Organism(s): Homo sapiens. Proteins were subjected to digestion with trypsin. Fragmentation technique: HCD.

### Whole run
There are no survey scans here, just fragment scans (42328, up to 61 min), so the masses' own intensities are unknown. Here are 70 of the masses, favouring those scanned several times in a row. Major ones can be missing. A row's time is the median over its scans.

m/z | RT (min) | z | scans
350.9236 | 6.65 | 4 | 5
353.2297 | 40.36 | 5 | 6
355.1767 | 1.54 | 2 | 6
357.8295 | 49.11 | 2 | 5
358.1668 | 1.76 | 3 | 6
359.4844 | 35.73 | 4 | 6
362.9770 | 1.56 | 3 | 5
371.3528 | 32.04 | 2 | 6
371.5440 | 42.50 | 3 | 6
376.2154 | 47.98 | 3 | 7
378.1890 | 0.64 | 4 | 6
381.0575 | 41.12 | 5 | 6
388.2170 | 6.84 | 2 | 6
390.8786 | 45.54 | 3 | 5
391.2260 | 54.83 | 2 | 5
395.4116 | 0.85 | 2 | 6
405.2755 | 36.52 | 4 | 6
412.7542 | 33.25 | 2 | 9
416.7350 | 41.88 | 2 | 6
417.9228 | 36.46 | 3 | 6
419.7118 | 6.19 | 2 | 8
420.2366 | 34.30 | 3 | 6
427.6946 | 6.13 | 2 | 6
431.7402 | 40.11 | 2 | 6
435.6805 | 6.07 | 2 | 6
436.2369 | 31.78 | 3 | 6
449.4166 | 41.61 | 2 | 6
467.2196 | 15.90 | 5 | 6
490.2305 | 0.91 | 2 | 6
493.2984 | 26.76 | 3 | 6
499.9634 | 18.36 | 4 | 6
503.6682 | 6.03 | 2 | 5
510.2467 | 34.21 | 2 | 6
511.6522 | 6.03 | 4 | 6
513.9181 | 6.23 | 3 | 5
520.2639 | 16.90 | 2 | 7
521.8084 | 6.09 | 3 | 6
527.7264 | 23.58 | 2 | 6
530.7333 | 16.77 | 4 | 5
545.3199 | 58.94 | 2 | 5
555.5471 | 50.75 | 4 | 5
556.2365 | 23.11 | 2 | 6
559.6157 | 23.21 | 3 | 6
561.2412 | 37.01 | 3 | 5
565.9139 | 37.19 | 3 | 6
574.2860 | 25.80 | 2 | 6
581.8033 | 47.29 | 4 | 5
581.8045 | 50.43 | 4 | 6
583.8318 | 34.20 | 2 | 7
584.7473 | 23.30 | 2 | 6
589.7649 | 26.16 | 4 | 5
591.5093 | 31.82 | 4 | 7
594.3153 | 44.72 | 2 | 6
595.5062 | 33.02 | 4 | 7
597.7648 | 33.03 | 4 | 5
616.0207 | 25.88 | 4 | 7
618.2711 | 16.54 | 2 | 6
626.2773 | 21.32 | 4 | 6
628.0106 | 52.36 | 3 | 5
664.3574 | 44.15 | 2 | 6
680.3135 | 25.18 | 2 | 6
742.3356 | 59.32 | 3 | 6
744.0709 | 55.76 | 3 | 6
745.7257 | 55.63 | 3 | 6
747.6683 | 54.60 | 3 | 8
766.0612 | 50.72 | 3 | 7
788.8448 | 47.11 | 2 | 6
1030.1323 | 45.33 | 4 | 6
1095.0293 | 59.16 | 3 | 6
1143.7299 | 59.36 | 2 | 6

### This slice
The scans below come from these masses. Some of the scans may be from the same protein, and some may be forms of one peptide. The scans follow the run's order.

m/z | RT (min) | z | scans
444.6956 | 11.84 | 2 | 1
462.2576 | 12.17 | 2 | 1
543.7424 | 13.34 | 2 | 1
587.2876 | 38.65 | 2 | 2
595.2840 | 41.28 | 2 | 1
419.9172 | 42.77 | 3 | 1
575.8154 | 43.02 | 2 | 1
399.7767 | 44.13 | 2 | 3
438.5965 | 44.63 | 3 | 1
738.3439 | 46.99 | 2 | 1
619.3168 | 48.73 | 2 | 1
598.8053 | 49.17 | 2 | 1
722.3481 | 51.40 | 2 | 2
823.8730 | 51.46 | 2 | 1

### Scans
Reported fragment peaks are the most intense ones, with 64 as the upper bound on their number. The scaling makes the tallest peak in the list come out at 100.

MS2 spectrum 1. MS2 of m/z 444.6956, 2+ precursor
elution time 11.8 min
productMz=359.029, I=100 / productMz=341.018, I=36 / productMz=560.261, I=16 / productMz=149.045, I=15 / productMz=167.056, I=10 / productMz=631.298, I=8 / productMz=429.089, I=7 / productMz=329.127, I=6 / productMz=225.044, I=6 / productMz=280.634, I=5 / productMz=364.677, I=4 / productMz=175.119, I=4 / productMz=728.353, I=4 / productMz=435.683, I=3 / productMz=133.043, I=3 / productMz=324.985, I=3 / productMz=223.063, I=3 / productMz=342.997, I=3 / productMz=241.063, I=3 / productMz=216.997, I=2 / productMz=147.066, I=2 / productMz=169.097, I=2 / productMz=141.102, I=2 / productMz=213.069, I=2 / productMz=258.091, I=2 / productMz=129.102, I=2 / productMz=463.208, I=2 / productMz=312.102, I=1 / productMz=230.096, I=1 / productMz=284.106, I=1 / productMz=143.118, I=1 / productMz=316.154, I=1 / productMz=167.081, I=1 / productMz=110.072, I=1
First choice: C[Carbamidomethyl]PAPC[Carbamidomethyl]QR
Estimated probability: 99%
Source protein: Protein KPLCE (KPLCE, Q5T750)
Fragment assignments: y4 560.261 | y5 631.298 | b3 329.127 | y4++ 280.634 | y6++ 364.677 | y1 175.119 | y6 728.353 | a1 133.043 | b2 258.091 | y3 463.208 | a2 230.096 | y5++ 316.154

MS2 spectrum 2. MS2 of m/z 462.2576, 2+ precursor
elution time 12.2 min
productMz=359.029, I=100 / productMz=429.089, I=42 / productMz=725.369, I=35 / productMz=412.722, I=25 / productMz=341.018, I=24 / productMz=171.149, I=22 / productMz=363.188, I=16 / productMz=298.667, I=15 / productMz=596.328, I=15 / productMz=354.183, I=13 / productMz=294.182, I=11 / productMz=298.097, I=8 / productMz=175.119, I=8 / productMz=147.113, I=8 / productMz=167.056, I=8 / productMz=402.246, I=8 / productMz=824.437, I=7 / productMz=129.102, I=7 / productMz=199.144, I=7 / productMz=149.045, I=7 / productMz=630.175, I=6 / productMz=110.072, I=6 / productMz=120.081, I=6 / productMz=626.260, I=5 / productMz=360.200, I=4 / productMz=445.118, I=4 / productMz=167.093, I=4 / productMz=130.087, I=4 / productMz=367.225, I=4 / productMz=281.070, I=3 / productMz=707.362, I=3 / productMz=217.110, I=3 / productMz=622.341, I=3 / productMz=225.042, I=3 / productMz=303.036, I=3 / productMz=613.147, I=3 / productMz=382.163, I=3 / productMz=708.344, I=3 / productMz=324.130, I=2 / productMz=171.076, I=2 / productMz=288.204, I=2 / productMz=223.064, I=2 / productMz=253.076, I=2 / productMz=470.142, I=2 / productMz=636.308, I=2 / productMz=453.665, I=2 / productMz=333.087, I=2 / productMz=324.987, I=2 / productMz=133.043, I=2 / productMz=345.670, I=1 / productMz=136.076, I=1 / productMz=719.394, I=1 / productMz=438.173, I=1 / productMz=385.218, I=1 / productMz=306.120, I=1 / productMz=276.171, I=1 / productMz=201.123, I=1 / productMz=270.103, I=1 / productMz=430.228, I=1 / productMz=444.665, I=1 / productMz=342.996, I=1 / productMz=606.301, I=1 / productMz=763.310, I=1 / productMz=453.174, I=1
First choice: VVEH[Carbamidomethyl]NIR
Estimated probability: 75%
Source protein: 26S proteasome non-ATPase regulatory subunit 12 (PSMD12, O00232), if the peptide is right
Fragment assignments: y5 725.369 | y6++ 412.722 | a2 171.149 | y5++ 363.188 | y4++ 298.667 | y4 596.328 | y5-H2O++ 354.183 | y1 175.119 | y3 402.246 | y6 824.437 | b2 199.144 | Imm-H 110.072 | y5-H2O 707.362 | y5-NH3 708.344 | y2 288.204 | b5 636.308 | internal EH[Carbamidomethyl]N 438.173 | y3-NH3 385.218

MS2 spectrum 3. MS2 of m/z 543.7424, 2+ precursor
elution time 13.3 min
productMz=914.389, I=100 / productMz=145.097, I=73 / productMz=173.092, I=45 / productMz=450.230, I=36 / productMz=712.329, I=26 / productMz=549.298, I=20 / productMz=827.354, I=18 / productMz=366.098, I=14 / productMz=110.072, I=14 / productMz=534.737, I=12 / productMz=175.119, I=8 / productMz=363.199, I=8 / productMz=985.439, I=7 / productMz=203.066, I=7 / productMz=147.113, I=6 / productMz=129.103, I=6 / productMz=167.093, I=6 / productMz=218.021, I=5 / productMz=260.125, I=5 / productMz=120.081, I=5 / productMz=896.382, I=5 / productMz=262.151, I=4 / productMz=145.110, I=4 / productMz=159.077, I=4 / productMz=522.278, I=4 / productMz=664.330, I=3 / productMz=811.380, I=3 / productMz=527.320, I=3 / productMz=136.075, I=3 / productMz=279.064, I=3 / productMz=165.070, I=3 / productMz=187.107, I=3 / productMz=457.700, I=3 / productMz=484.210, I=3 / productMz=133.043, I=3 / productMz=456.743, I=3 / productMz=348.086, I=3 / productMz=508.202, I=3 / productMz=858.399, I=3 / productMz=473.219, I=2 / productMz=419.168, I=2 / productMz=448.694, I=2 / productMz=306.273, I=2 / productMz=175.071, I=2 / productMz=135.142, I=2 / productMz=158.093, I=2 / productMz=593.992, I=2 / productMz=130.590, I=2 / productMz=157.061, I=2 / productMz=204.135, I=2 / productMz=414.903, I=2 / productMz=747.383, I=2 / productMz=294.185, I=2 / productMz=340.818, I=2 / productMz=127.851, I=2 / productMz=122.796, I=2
First choice: TASDM[Dioxidation]VSTSR
Estimated probability: 90%
Source protein: 26S proteasome non-ATPase regulatory subunit 12 (PSMD12, O00232)
Fragment assignments: y8 914.389 | a2 145.097 | b2 173.092 | y4 450.230 | y6 712.329 | y5 549.298 | y7 827.354 | internal SDM[Dioxidation] 366.098 | parent-H2O++ 534.737 | y1 175.119 | y3 363.199 | internal SD 203.066 | b3 260.125 | y8-H2O 896.382 | y2 262.151 | internal AS 159.077 | internal DM[Dioxidation] 279.064 | internal VS 187.107 | y8++ 457.700 | y9-H2O++ 484.210 | internal SDM[Dioxidation]-H2O 348.086 | y8-H2O++ 448.694 | internal SD-CO 175.071 | y1-NH3 158.093

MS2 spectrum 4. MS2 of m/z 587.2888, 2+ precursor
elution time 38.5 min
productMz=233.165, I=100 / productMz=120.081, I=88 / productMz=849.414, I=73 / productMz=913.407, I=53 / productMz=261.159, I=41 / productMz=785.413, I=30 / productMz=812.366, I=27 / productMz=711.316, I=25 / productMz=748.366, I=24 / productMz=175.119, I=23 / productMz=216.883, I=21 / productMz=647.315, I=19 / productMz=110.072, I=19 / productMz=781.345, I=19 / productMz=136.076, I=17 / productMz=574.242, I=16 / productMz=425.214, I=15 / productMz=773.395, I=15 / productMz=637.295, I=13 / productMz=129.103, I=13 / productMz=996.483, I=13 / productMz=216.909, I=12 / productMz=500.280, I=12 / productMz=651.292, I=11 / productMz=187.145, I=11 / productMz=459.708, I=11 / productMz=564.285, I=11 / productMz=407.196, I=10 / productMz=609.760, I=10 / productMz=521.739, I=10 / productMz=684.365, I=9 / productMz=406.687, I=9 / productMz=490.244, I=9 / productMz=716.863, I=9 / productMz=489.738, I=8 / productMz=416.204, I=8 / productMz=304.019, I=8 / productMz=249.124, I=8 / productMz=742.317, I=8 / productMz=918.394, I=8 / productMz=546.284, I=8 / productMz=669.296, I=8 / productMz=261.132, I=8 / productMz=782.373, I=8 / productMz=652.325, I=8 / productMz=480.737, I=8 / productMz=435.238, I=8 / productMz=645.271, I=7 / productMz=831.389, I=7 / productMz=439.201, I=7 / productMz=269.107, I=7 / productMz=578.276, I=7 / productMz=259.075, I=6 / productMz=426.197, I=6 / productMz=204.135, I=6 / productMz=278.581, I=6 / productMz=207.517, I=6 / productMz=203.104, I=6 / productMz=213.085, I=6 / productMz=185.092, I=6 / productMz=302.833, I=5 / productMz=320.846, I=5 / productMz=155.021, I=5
First choice: LFTTM[Dioxidation]ELMR
Estimated probability: 55%
Not ruled out: LFTTMELM[Dioxidation]R (30%)
Source protein: 26S proteasome non-ATPase regulatory subunit 12 (PSMD12, O00232)
Fragment assignments (first sequence): a2 233.165 | Imm-F 120.081 | y7 913.407 | b2 261.159 | y6 812.366 | y5 711.316 | y1 175.119 | y8-H2O++ 521.739 | y6++ 406.687 | parent-H2O++ 578.276

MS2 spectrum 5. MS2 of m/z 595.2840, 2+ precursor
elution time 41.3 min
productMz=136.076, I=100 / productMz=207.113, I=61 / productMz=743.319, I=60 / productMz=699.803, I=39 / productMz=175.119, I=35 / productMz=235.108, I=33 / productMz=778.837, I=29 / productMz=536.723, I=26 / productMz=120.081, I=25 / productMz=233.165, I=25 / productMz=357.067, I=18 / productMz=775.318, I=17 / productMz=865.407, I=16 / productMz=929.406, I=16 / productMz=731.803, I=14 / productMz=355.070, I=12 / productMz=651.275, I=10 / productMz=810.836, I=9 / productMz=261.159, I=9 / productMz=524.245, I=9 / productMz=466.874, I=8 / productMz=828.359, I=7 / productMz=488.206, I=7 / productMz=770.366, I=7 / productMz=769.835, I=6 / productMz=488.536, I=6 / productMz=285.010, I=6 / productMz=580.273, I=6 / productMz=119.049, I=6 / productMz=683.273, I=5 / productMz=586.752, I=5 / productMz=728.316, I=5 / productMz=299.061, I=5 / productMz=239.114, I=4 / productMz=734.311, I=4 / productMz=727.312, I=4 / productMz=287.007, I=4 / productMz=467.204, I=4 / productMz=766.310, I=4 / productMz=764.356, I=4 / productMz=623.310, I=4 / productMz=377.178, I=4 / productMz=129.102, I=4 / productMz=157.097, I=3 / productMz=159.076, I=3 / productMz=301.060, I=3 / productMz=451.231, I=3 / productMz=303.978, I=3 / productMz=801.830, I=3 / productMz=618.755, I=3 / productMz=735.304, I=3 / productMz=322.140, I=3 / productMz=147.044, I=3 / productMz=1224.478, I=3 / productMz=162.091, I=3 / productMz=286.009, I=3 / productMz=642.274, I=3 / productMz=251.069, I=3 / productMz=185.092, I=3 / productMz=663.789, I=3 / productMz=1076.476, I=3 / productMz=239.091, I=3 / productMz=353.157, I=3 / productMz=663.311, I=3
First choice: LFTTM[Oxidation]ELM[Dioxidation]R
Estimated probability: 75%
Source protein: 26S proteasome non-ATPase regulatory subunit 12 (PSMD12, O00232), if the peptide is right
Fragment assignments: y1 175.119 | Imm-F 120.081 | a2 233.165 | y7-CH4SO 865.407 | y7 929.406 | b2 261.159 | y6 828.359 | y4 580.273 | y5 727.312 | y6-CH4SO 764.356 | y3 451.231 | y8 1076.476 | y5-CH4SO 663.311

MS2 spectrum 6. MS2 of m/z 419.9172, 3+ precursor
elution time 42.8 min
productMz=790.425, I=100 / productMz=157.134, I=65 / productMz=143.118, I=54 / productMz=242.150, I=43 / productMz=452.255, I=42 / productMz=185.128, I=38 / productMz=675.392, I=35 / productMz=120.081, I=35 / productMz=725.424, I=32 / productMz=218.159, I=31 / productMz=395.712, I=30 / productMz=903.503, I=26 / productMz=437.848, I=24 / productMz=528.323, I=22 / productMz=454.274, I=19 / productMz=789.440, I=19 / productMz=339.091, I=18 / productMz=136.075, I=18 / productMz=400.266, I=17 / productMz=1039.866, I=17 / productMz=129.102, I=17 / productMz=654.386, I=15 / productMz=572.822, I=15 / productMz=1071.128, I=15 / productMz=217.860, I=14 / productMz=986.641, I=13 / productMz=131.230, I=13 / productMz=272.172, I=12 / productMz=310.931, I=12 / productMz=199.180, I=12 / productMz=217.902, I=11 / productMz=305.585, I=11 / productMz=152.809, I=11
First choice: LAGIIN[Deamidated]FQRPK
Estimated probability: 99%
Source protein: 26S proteasome non-ATPase regulatory subunit 12 (PSMD12, O00232)
Fragment assignments: y6 790.425 | a2 157.134 | b3 242.150 | y7++ 452.255 | b2 185.128 | y5 675.392 | Imm-F 120.081 | y6++ 395.712 | y7 903.503 | y4 528.323 | y3 400.266 | y1-H2O 129.102 | y10++ 572.822

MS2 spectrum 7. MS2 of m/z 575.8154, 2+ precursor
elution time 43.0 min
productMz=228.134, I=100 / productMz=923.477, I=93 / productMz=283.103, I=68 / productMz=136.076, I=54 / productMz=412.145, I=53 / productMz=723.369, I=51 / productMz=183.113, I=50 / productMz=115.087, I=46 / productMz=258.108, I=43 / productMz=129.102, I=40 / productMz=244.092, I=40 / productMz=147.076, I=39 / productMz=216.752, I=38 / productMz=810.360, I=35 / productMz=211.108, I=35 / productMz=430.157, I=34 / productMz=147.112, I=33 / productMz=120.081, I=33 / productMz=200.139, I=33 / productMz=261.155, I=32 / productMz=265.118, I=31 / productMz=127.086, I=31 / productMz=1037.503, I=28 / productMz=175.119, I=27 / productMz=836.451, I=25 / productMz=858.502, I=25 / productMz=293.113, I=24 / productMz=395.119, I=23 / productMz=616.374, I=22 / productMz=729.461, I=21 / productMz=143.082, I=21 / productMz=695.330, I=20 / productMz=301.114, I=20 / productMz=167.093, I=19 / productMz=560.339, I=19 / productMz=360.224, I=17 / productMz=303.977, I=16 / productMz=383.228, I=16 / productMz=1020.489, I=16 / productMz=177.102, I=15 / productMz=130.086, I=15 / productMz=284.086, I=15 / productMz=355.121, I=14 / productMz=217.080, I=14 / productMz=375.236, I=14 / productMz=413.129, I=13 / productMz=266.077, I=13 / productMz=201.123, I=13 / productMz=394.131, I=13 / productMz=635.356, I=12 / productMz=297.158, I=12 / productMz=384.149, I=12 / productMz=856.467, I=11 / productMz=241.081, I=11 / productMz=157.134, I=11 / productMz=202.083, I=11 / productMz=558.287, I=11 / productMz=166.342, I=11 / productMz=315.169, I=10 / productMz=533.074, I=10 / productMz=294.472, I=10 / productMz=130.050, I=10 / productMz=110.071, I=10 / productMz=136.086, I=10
First choice: LNSLM[Dioxidation]SLVNK
Estimated probability: 90%
Source protein: 26S proteasome non-ATPase regulatory subunit 12 (PSMD12, O00232)
Fragment assignments: b2 228.134 | y8 923.477 | y6 723.369 | y1-H2O 129.102 | b2-NH3 211.108 | y1 147.112 | a2 200.139 | y2 261.155 | y7 836.451 | y5 560.339 | y3 360.224 | y9-NH3 1020.489 | y1-NH3 130.086 | b3-H2O 297.158 | b3 315.169

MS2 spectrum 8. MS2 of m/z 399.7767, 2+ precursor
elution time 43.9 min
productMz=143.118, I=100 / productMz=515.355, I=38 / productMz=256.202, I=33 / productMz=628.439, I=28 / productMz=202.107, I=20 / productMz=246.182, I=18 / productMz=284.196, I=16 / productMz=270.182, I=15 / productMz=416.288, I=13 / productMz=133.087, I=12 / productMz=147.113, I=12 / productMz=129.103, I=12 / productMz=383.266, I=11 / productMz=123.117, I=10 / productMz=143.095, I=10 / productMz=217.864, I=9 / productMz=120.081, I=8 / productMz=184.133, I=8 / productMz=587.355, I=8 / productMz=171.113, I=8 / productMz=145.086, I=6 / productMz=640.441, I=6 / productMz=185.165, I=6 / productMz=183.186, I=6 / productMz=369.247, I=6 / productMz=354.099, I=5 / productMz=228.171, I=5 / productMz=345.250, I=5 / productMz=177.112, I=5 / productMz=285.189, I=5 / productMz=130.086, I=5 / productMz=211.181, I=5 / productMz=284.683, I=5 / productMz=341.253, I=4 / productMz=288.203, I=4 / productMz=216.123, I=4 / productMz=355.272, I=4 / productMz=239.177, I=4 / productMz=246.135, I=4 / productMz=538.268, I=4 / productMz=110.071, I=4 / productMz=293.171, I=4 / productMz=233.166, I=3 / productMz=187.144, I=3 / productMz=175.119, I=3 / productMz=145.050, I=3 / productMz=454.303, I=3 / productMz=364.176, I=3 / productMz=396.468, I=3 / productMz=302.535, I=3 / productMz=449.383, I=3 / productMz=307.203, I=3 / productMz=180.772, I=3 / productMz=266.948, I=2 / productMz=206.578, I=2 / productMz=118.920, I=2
First choice: [Carbamidomethyl]-ILVAVVK
Estimated probability: 85%
Source protein: 26S proteasome non-ATPase regulatory subunit 12 (PSMD12, O00232)
Fragment assignments: a1 143.118 | y5 515.355 | a2 256.202 | y6 628.439 | y2 246.182 | b2 284.196 | internal VAV 270.182 | y4 416.288 | y1 147.113 | y1-H2O 129.103 | b3 383.266 | b1 171.113 | internal VAVV 369.247 | y2-H2O 228.171 | y3 345.250 | y1-NH3 130.086 | a3 355.272 | b4 454.303

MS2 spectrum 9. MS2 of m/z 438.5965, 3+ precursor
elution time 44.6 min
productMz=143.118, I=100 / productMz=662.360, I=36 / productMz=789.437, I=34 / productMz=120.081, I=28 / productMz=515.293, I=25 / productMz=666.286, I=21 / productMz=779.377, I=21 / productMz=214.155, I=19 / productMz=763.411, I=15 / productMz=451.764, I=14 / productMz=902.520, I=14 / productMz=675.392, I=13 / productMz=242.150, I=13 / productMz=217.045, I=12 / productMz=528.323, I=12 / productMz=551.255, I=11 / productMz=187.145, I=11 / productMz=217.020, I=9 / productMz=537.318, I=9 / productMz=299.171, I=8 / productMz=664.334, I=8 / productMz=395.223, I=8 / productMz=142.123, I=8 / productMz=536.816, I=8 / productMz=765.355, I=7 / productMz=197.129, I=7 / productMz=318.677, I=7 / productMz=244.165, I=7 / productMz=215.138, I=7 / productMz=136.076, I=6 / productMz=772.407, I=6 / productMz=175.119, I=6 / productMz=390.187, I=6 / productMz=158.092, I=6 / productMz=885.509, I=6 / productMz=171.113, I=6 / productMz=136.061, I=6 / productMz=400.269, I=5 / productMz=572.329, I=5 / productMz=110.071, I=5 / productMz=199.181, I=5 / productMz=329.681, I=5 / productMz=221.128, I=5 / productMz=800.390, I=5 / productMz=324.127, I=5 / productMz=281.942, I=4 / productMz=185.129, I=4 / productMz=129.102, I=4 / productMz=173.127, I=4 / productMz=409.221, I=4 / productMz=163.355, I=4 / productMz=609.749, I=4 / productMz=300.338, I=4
Relative to scan 6, this peptide measures about 56.04 Da heavier. Recurring here: that scan's y3, y4 and y5.
First choice: [Carbamidomethyl]-LAGIINFQRPK
Estimated probability: 80%
Source protein: 26S proteasome non-ATPase regulatory subunit 12 (PSMD12, O00232), if the peptide is right
Fragment assignments: a1 143.118 | y6 789.437 | Imm-F 120.081 | a2 214.155 | y7++ 451.764 | y7 902.520 | y5 675.392 | b2 242.150 | y4 528.323 | y9++ M+1 537.318 | b3 299.171 | y6++ 395.223 | y9++ 536.816 | y2 244.165 | y6-NH3 772.407 | b1 171.113 | y3 400.269 | y10++ 572.329 | y1-H2O 129.102

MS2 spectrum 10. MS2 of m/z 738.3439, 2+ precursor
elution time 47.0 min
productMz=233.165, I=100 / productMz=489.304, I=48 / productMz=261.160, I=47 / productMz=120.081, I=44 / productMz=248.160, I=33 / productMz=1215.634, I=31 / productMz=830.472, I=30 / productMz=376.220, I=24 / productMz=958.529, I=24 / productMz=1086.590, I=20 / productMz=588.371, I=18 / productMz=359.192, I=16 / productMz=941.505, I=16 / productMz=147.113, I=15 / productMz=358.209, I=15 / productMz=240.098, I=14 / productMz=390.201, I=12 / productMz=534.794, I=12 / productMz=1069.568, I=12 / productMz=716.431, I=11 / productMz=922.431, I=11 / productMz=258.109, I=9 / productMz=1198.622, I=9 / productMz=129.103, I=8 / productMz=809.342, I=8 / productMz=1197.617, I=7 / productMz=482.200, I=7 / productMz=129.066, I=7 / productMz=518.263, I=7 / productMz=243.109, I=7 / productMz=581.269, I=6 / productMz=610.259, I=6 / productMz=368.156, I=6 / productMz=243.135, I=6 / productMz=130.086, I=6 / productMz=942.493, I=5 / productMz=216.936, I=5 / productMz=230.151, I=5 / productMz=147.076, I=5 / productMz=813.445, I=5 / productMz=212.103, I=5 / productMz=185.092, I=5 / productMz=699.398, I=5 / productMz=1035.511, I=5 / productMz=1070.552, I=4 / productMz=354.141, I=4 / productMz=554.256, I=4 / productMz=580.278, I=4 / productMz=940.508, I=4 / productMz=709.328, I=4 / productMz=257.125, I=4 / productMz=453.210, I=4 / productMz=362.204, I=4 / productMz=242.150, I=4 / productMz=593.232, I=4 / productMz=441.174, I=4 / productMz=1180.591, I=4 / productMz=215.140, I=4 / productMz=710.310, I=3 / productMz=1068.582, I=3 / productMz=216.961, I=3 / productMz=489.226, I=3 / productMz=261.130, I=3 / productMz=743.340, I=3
First choice: DPNNLLNDW[Dioxidation]SQK
Estimated probability: 40%
Source protein: 26S proteasome non-ATPase regulatory subunit 12 (PSMD12, O00232), if the peptide is right
Fragment assignments: y1 147.113 | y7 922.431 | y1-H2O 129.103 | y6 809.342 | y8++ 518.263 | y1-NH3 130.086 | a2 185.092 | y8 1035.511 | b5 554.256 | y4 580.278 | y7-NH3++ 453.210 | y3 362.204 | b4 441.174

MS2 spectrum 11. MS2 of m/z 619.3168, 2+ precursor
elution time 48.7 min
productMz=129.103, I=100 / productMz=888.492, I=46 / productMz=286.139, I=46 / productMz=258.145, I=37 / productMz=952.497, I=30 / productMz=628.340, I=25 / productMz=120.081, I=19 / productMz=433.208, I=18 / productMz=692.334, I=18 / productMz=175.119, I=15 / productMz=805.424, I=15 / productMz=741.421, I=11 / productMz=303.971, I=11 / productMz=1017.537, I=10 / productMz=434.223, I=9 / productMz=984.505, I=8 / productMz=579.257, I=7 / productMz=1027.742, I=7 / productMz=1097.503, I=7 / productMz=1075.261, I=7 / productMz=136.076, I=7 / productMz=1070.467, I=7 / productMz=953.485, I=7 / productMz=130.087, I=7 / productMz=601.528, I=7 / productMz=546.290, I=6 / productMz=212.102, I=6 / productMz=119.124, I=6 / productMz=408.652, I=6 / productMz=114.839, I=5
First choice: [Carbamidomethyl]-VEFILEQM[Oxidation]R
Estimated probability: 50%
Not ruled out: VE[Carbamidomethyl]FILEQM[Oxidation]R (25%)
Source protein: 26S proteasome non-ATPase regulatory subunit 12 (PSMD12, O00232), if the peptide is right
Fragment assignments (first sequence): a1 129.103 | y7-CH4SO 888.492 | b2 286.139 | a2 258.145 | y7 952.497 | y5-CH4SO 628.340 | Imm-F 120.081 | b3 433.208 | y5 692.334 | y1 175.119 | y6 805.424 | y6-CH4SO 741.421 | y8-CH4SO 1017.537 | y4 579.257 | b4 546.290

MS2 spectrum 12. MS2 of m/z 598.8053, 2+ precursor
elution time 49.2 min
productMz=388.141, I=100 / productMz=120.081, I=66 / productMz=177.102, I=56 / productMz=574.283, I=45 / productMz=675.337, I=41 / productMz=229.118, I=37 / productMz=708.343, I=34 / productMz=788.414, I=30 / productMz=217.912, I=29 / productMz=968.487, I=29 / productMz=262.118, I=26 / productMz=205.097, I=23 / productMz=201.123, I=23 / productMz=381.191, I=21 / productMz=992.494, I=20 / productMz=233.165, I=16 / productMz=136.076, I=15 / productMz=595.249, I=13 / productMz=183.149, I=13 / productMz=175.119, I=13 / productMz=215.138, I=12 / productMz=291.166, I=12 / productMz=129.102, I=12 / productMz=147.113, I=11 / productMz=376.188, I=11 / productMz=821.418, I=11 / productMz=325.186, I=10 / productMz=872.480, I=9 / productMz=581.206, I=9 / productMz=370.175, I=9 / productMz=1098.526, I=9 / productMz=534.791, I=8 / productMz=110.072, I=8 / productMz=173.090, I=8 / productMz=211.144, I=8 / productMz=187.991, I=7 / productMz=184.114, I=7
First choice: VEFILEQM[Dioxidation]R
Estimated probability: 85%
Source protein: 26S proteasome non-ATPase regulatory subunit 12 (PSMD12, O00232)
Fragment assignments: Imm-F 120.081 | b2 229.118 | y7 968.487 | a2 201.123 | y4 595.249 | y1 175.119 | b3 376.188 | y6 821.418

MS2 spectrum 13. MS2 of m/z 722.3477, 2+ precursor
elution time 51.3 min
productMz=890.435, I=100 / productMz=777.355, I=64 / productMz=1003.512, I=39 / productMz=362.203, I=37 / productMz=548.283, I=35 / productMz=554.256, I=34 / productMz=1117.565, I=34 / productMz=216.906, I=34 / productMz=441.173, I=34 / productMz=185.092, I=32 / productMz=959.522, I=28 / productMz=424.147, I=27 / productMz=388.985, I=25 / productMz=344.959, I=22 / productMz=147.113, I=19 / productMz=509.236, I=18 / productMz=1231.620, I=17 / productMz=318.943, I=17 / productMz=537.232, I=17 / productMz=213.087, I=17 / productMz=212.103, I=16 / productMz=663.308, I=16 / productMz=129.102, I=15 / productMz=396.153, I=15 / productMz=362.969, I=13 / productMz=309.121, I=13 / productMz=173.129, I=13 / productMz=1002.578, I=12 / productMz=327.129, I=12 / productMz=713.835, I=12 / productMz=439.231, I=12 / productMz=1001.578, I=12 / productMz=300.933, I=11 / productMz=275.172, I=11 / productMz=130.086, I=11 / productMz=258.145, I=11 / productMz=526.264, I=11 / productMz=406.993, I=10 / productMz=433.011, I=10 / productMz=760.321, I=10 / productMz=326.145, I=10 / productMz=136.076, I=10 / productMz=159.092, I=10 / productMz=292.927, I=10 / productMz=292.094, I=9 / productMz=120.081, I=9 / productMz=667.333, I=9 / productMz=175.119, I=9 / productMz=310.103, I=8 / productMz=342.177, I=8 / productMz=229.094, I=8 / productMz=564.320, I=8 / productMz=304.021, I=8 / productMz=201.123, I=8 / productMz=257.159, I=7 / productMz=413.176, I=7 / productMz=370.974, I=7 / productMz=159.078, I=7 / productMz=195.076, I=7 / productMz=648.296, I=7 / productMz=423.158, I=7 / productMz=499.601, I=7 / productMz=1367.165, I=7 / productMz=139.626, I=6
First choice: DPNNLLNDWSQK
Estimated probability: 99%
Source protein: 26S proteasome non-ATPase regulatory subunit 12 (PSMD12, O00232)
Fragment assignments: y7 890.435 | y6 777.355 | y8 1003.512 | y3 362.203 | y4 548.283 | b5 554.256 | y9 1117.565 | b4 441.173 | a2 185.092 | b4-NH3 424.147 | y1 147.113 | y10 1231.620 | b5-NH3 537.232 | b2 213.087 | internal PN 212.103 | y5 663.308 | y1-H2O 129.102 | b3-H2O 309.121 | b3 327.129 | parent-NH3++ 713.835 | internal PNNL 439.231 | y2 275.172 | y1-NH3 130.086 | y2-NH3 258.145 | a5 526.264 | y6-NH3 760.321 | internal PNN 326.145 | Imm-W 159.092 | b6 667.333 | b3-NH3 310.103 | internal NNL 342.177 | internal NN 229.094 | y2-H2O 257.159 | a4 413.176 | b2-H2O 195.076 | b4-H2O 423.158

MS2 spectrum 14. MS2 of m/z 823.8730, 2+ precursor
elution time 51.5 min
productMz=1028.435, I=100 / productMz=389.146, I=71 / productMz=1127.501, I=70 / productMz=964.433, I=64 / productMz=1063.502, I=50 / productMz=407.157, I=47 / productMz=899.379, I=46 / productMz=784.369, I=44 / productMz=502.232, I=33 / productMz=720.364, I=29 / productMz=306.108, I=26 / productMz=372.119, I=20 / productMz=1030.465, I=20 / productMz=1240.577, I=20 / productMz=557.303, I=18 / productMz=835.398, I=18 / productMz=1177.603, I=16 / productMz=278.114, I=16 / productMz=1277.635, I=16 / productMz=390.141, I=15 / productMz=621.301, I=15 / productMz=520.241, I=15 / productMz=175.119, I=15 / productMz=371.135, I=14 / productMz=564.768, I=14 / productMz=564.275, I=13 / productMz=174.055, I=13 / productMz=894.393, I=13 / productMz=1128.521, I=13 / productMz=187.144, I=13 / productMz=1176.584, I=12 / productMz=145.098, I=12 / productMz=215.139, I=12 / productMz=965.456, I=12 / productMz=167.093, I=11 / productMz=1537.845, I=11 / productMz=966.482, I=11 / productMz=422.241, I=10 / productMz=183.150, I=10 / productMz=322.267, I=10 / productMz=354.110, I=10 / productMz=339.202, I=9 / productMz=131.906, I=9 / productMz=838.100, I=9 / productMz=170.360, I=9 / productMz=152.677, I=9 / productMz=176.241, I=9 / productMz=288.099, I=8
First choice: W[Dioxidation]STLVEDYGM[Oxidation]ELR
Estimated probability: 85%
Source protein: 26S proteasome non-ATPase regulatory subunit 12 (PSMD12, O00232)
Fragment assignments: y8 1028.435 | b3-H2O 389.146 | y9 1127.501 | y8-CH4SO 964.433 | y9-CH4SO 1063.502 | b3 407.157 | y7 899.379 | y6 784.369 | b4-H2O 502.232 | y6-CH4SO 720.364 | b2 306.108 | y10 1240.577 | y5-CH4SO 557.303 | y7-CH4SO 835.398 | a2 278.114 | y11-CH4SO 1277.635 | y5 621.301 | b4 520.241 | y1 175.119 | y4 564.275 | internal TL-CO 187.144 | y10-CH4SO 1176.584 | internal TL 215.139 | b2-H2O 288.099

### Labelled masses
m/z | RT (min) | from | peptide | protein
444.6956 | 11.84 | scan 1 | C[Carbamidomethyl]PAPC[Carbamidomethyl]QR | KPLCE
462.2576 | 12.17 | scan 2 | VVEH[Carbamidomethyl]NIR (uncertain) | PSMD12, if the peptide is right
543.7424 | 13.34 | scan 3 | TASDM[Dioxidation]VSTSR | PSMD12
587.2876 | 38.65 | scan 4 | LFTTM[Dioxidation]ELMR (site uncertain) | PSMD12
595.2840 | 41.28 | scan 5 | LFTTM[Oxidation]ELM[Dioxidation]R (uncertain) | PSMD12, if the peptide is right
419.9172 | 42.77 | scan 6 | LAGIIN[Deamidated]FQRPK | PSMD12
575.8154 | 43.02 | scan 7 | LNSLM[Dioxidation]SLVNK | PSMD12
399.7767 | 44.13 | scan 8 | [Carbamidomethyl]-ILVAVVK | PSMD12
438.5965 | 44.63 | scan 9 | [Carbamidomethyl]-LAGIINFQRPK (uncertain) | PSMD12, if the peptide is right
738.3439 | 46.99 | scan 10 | DPNNLLNDW[Dioxidation]SQK (only a guess) | PSMD12, if the peptide is right
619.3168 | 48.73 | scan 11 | [Carbamidomethyl]-VEFILEQM[Oxidation]R (only a guess) | PSMD12, if the peptide is right
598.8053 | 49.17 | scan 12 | VEFILEQM[Dioxidation]R | PSMD12
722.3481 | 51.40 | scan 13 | DPNNLLNDWSQK | PSMD12
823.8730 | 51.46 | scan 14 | W[Dioxidation]STLVEDYGM[Oxidation]ELR | PSMD12

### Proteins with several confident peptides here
- Scans 3, 4, 6, 7, 8, 12, 13 and 14: 8 peptides of 26S proteasome non-ATPase regulatory subunit 12 (PSMD12, O00232). These scans cover residues 56-72, 183-191, 308-329 and 409-441 of its 456 residues. Scans 2, 5, 9, 10 and 11 may belong here too.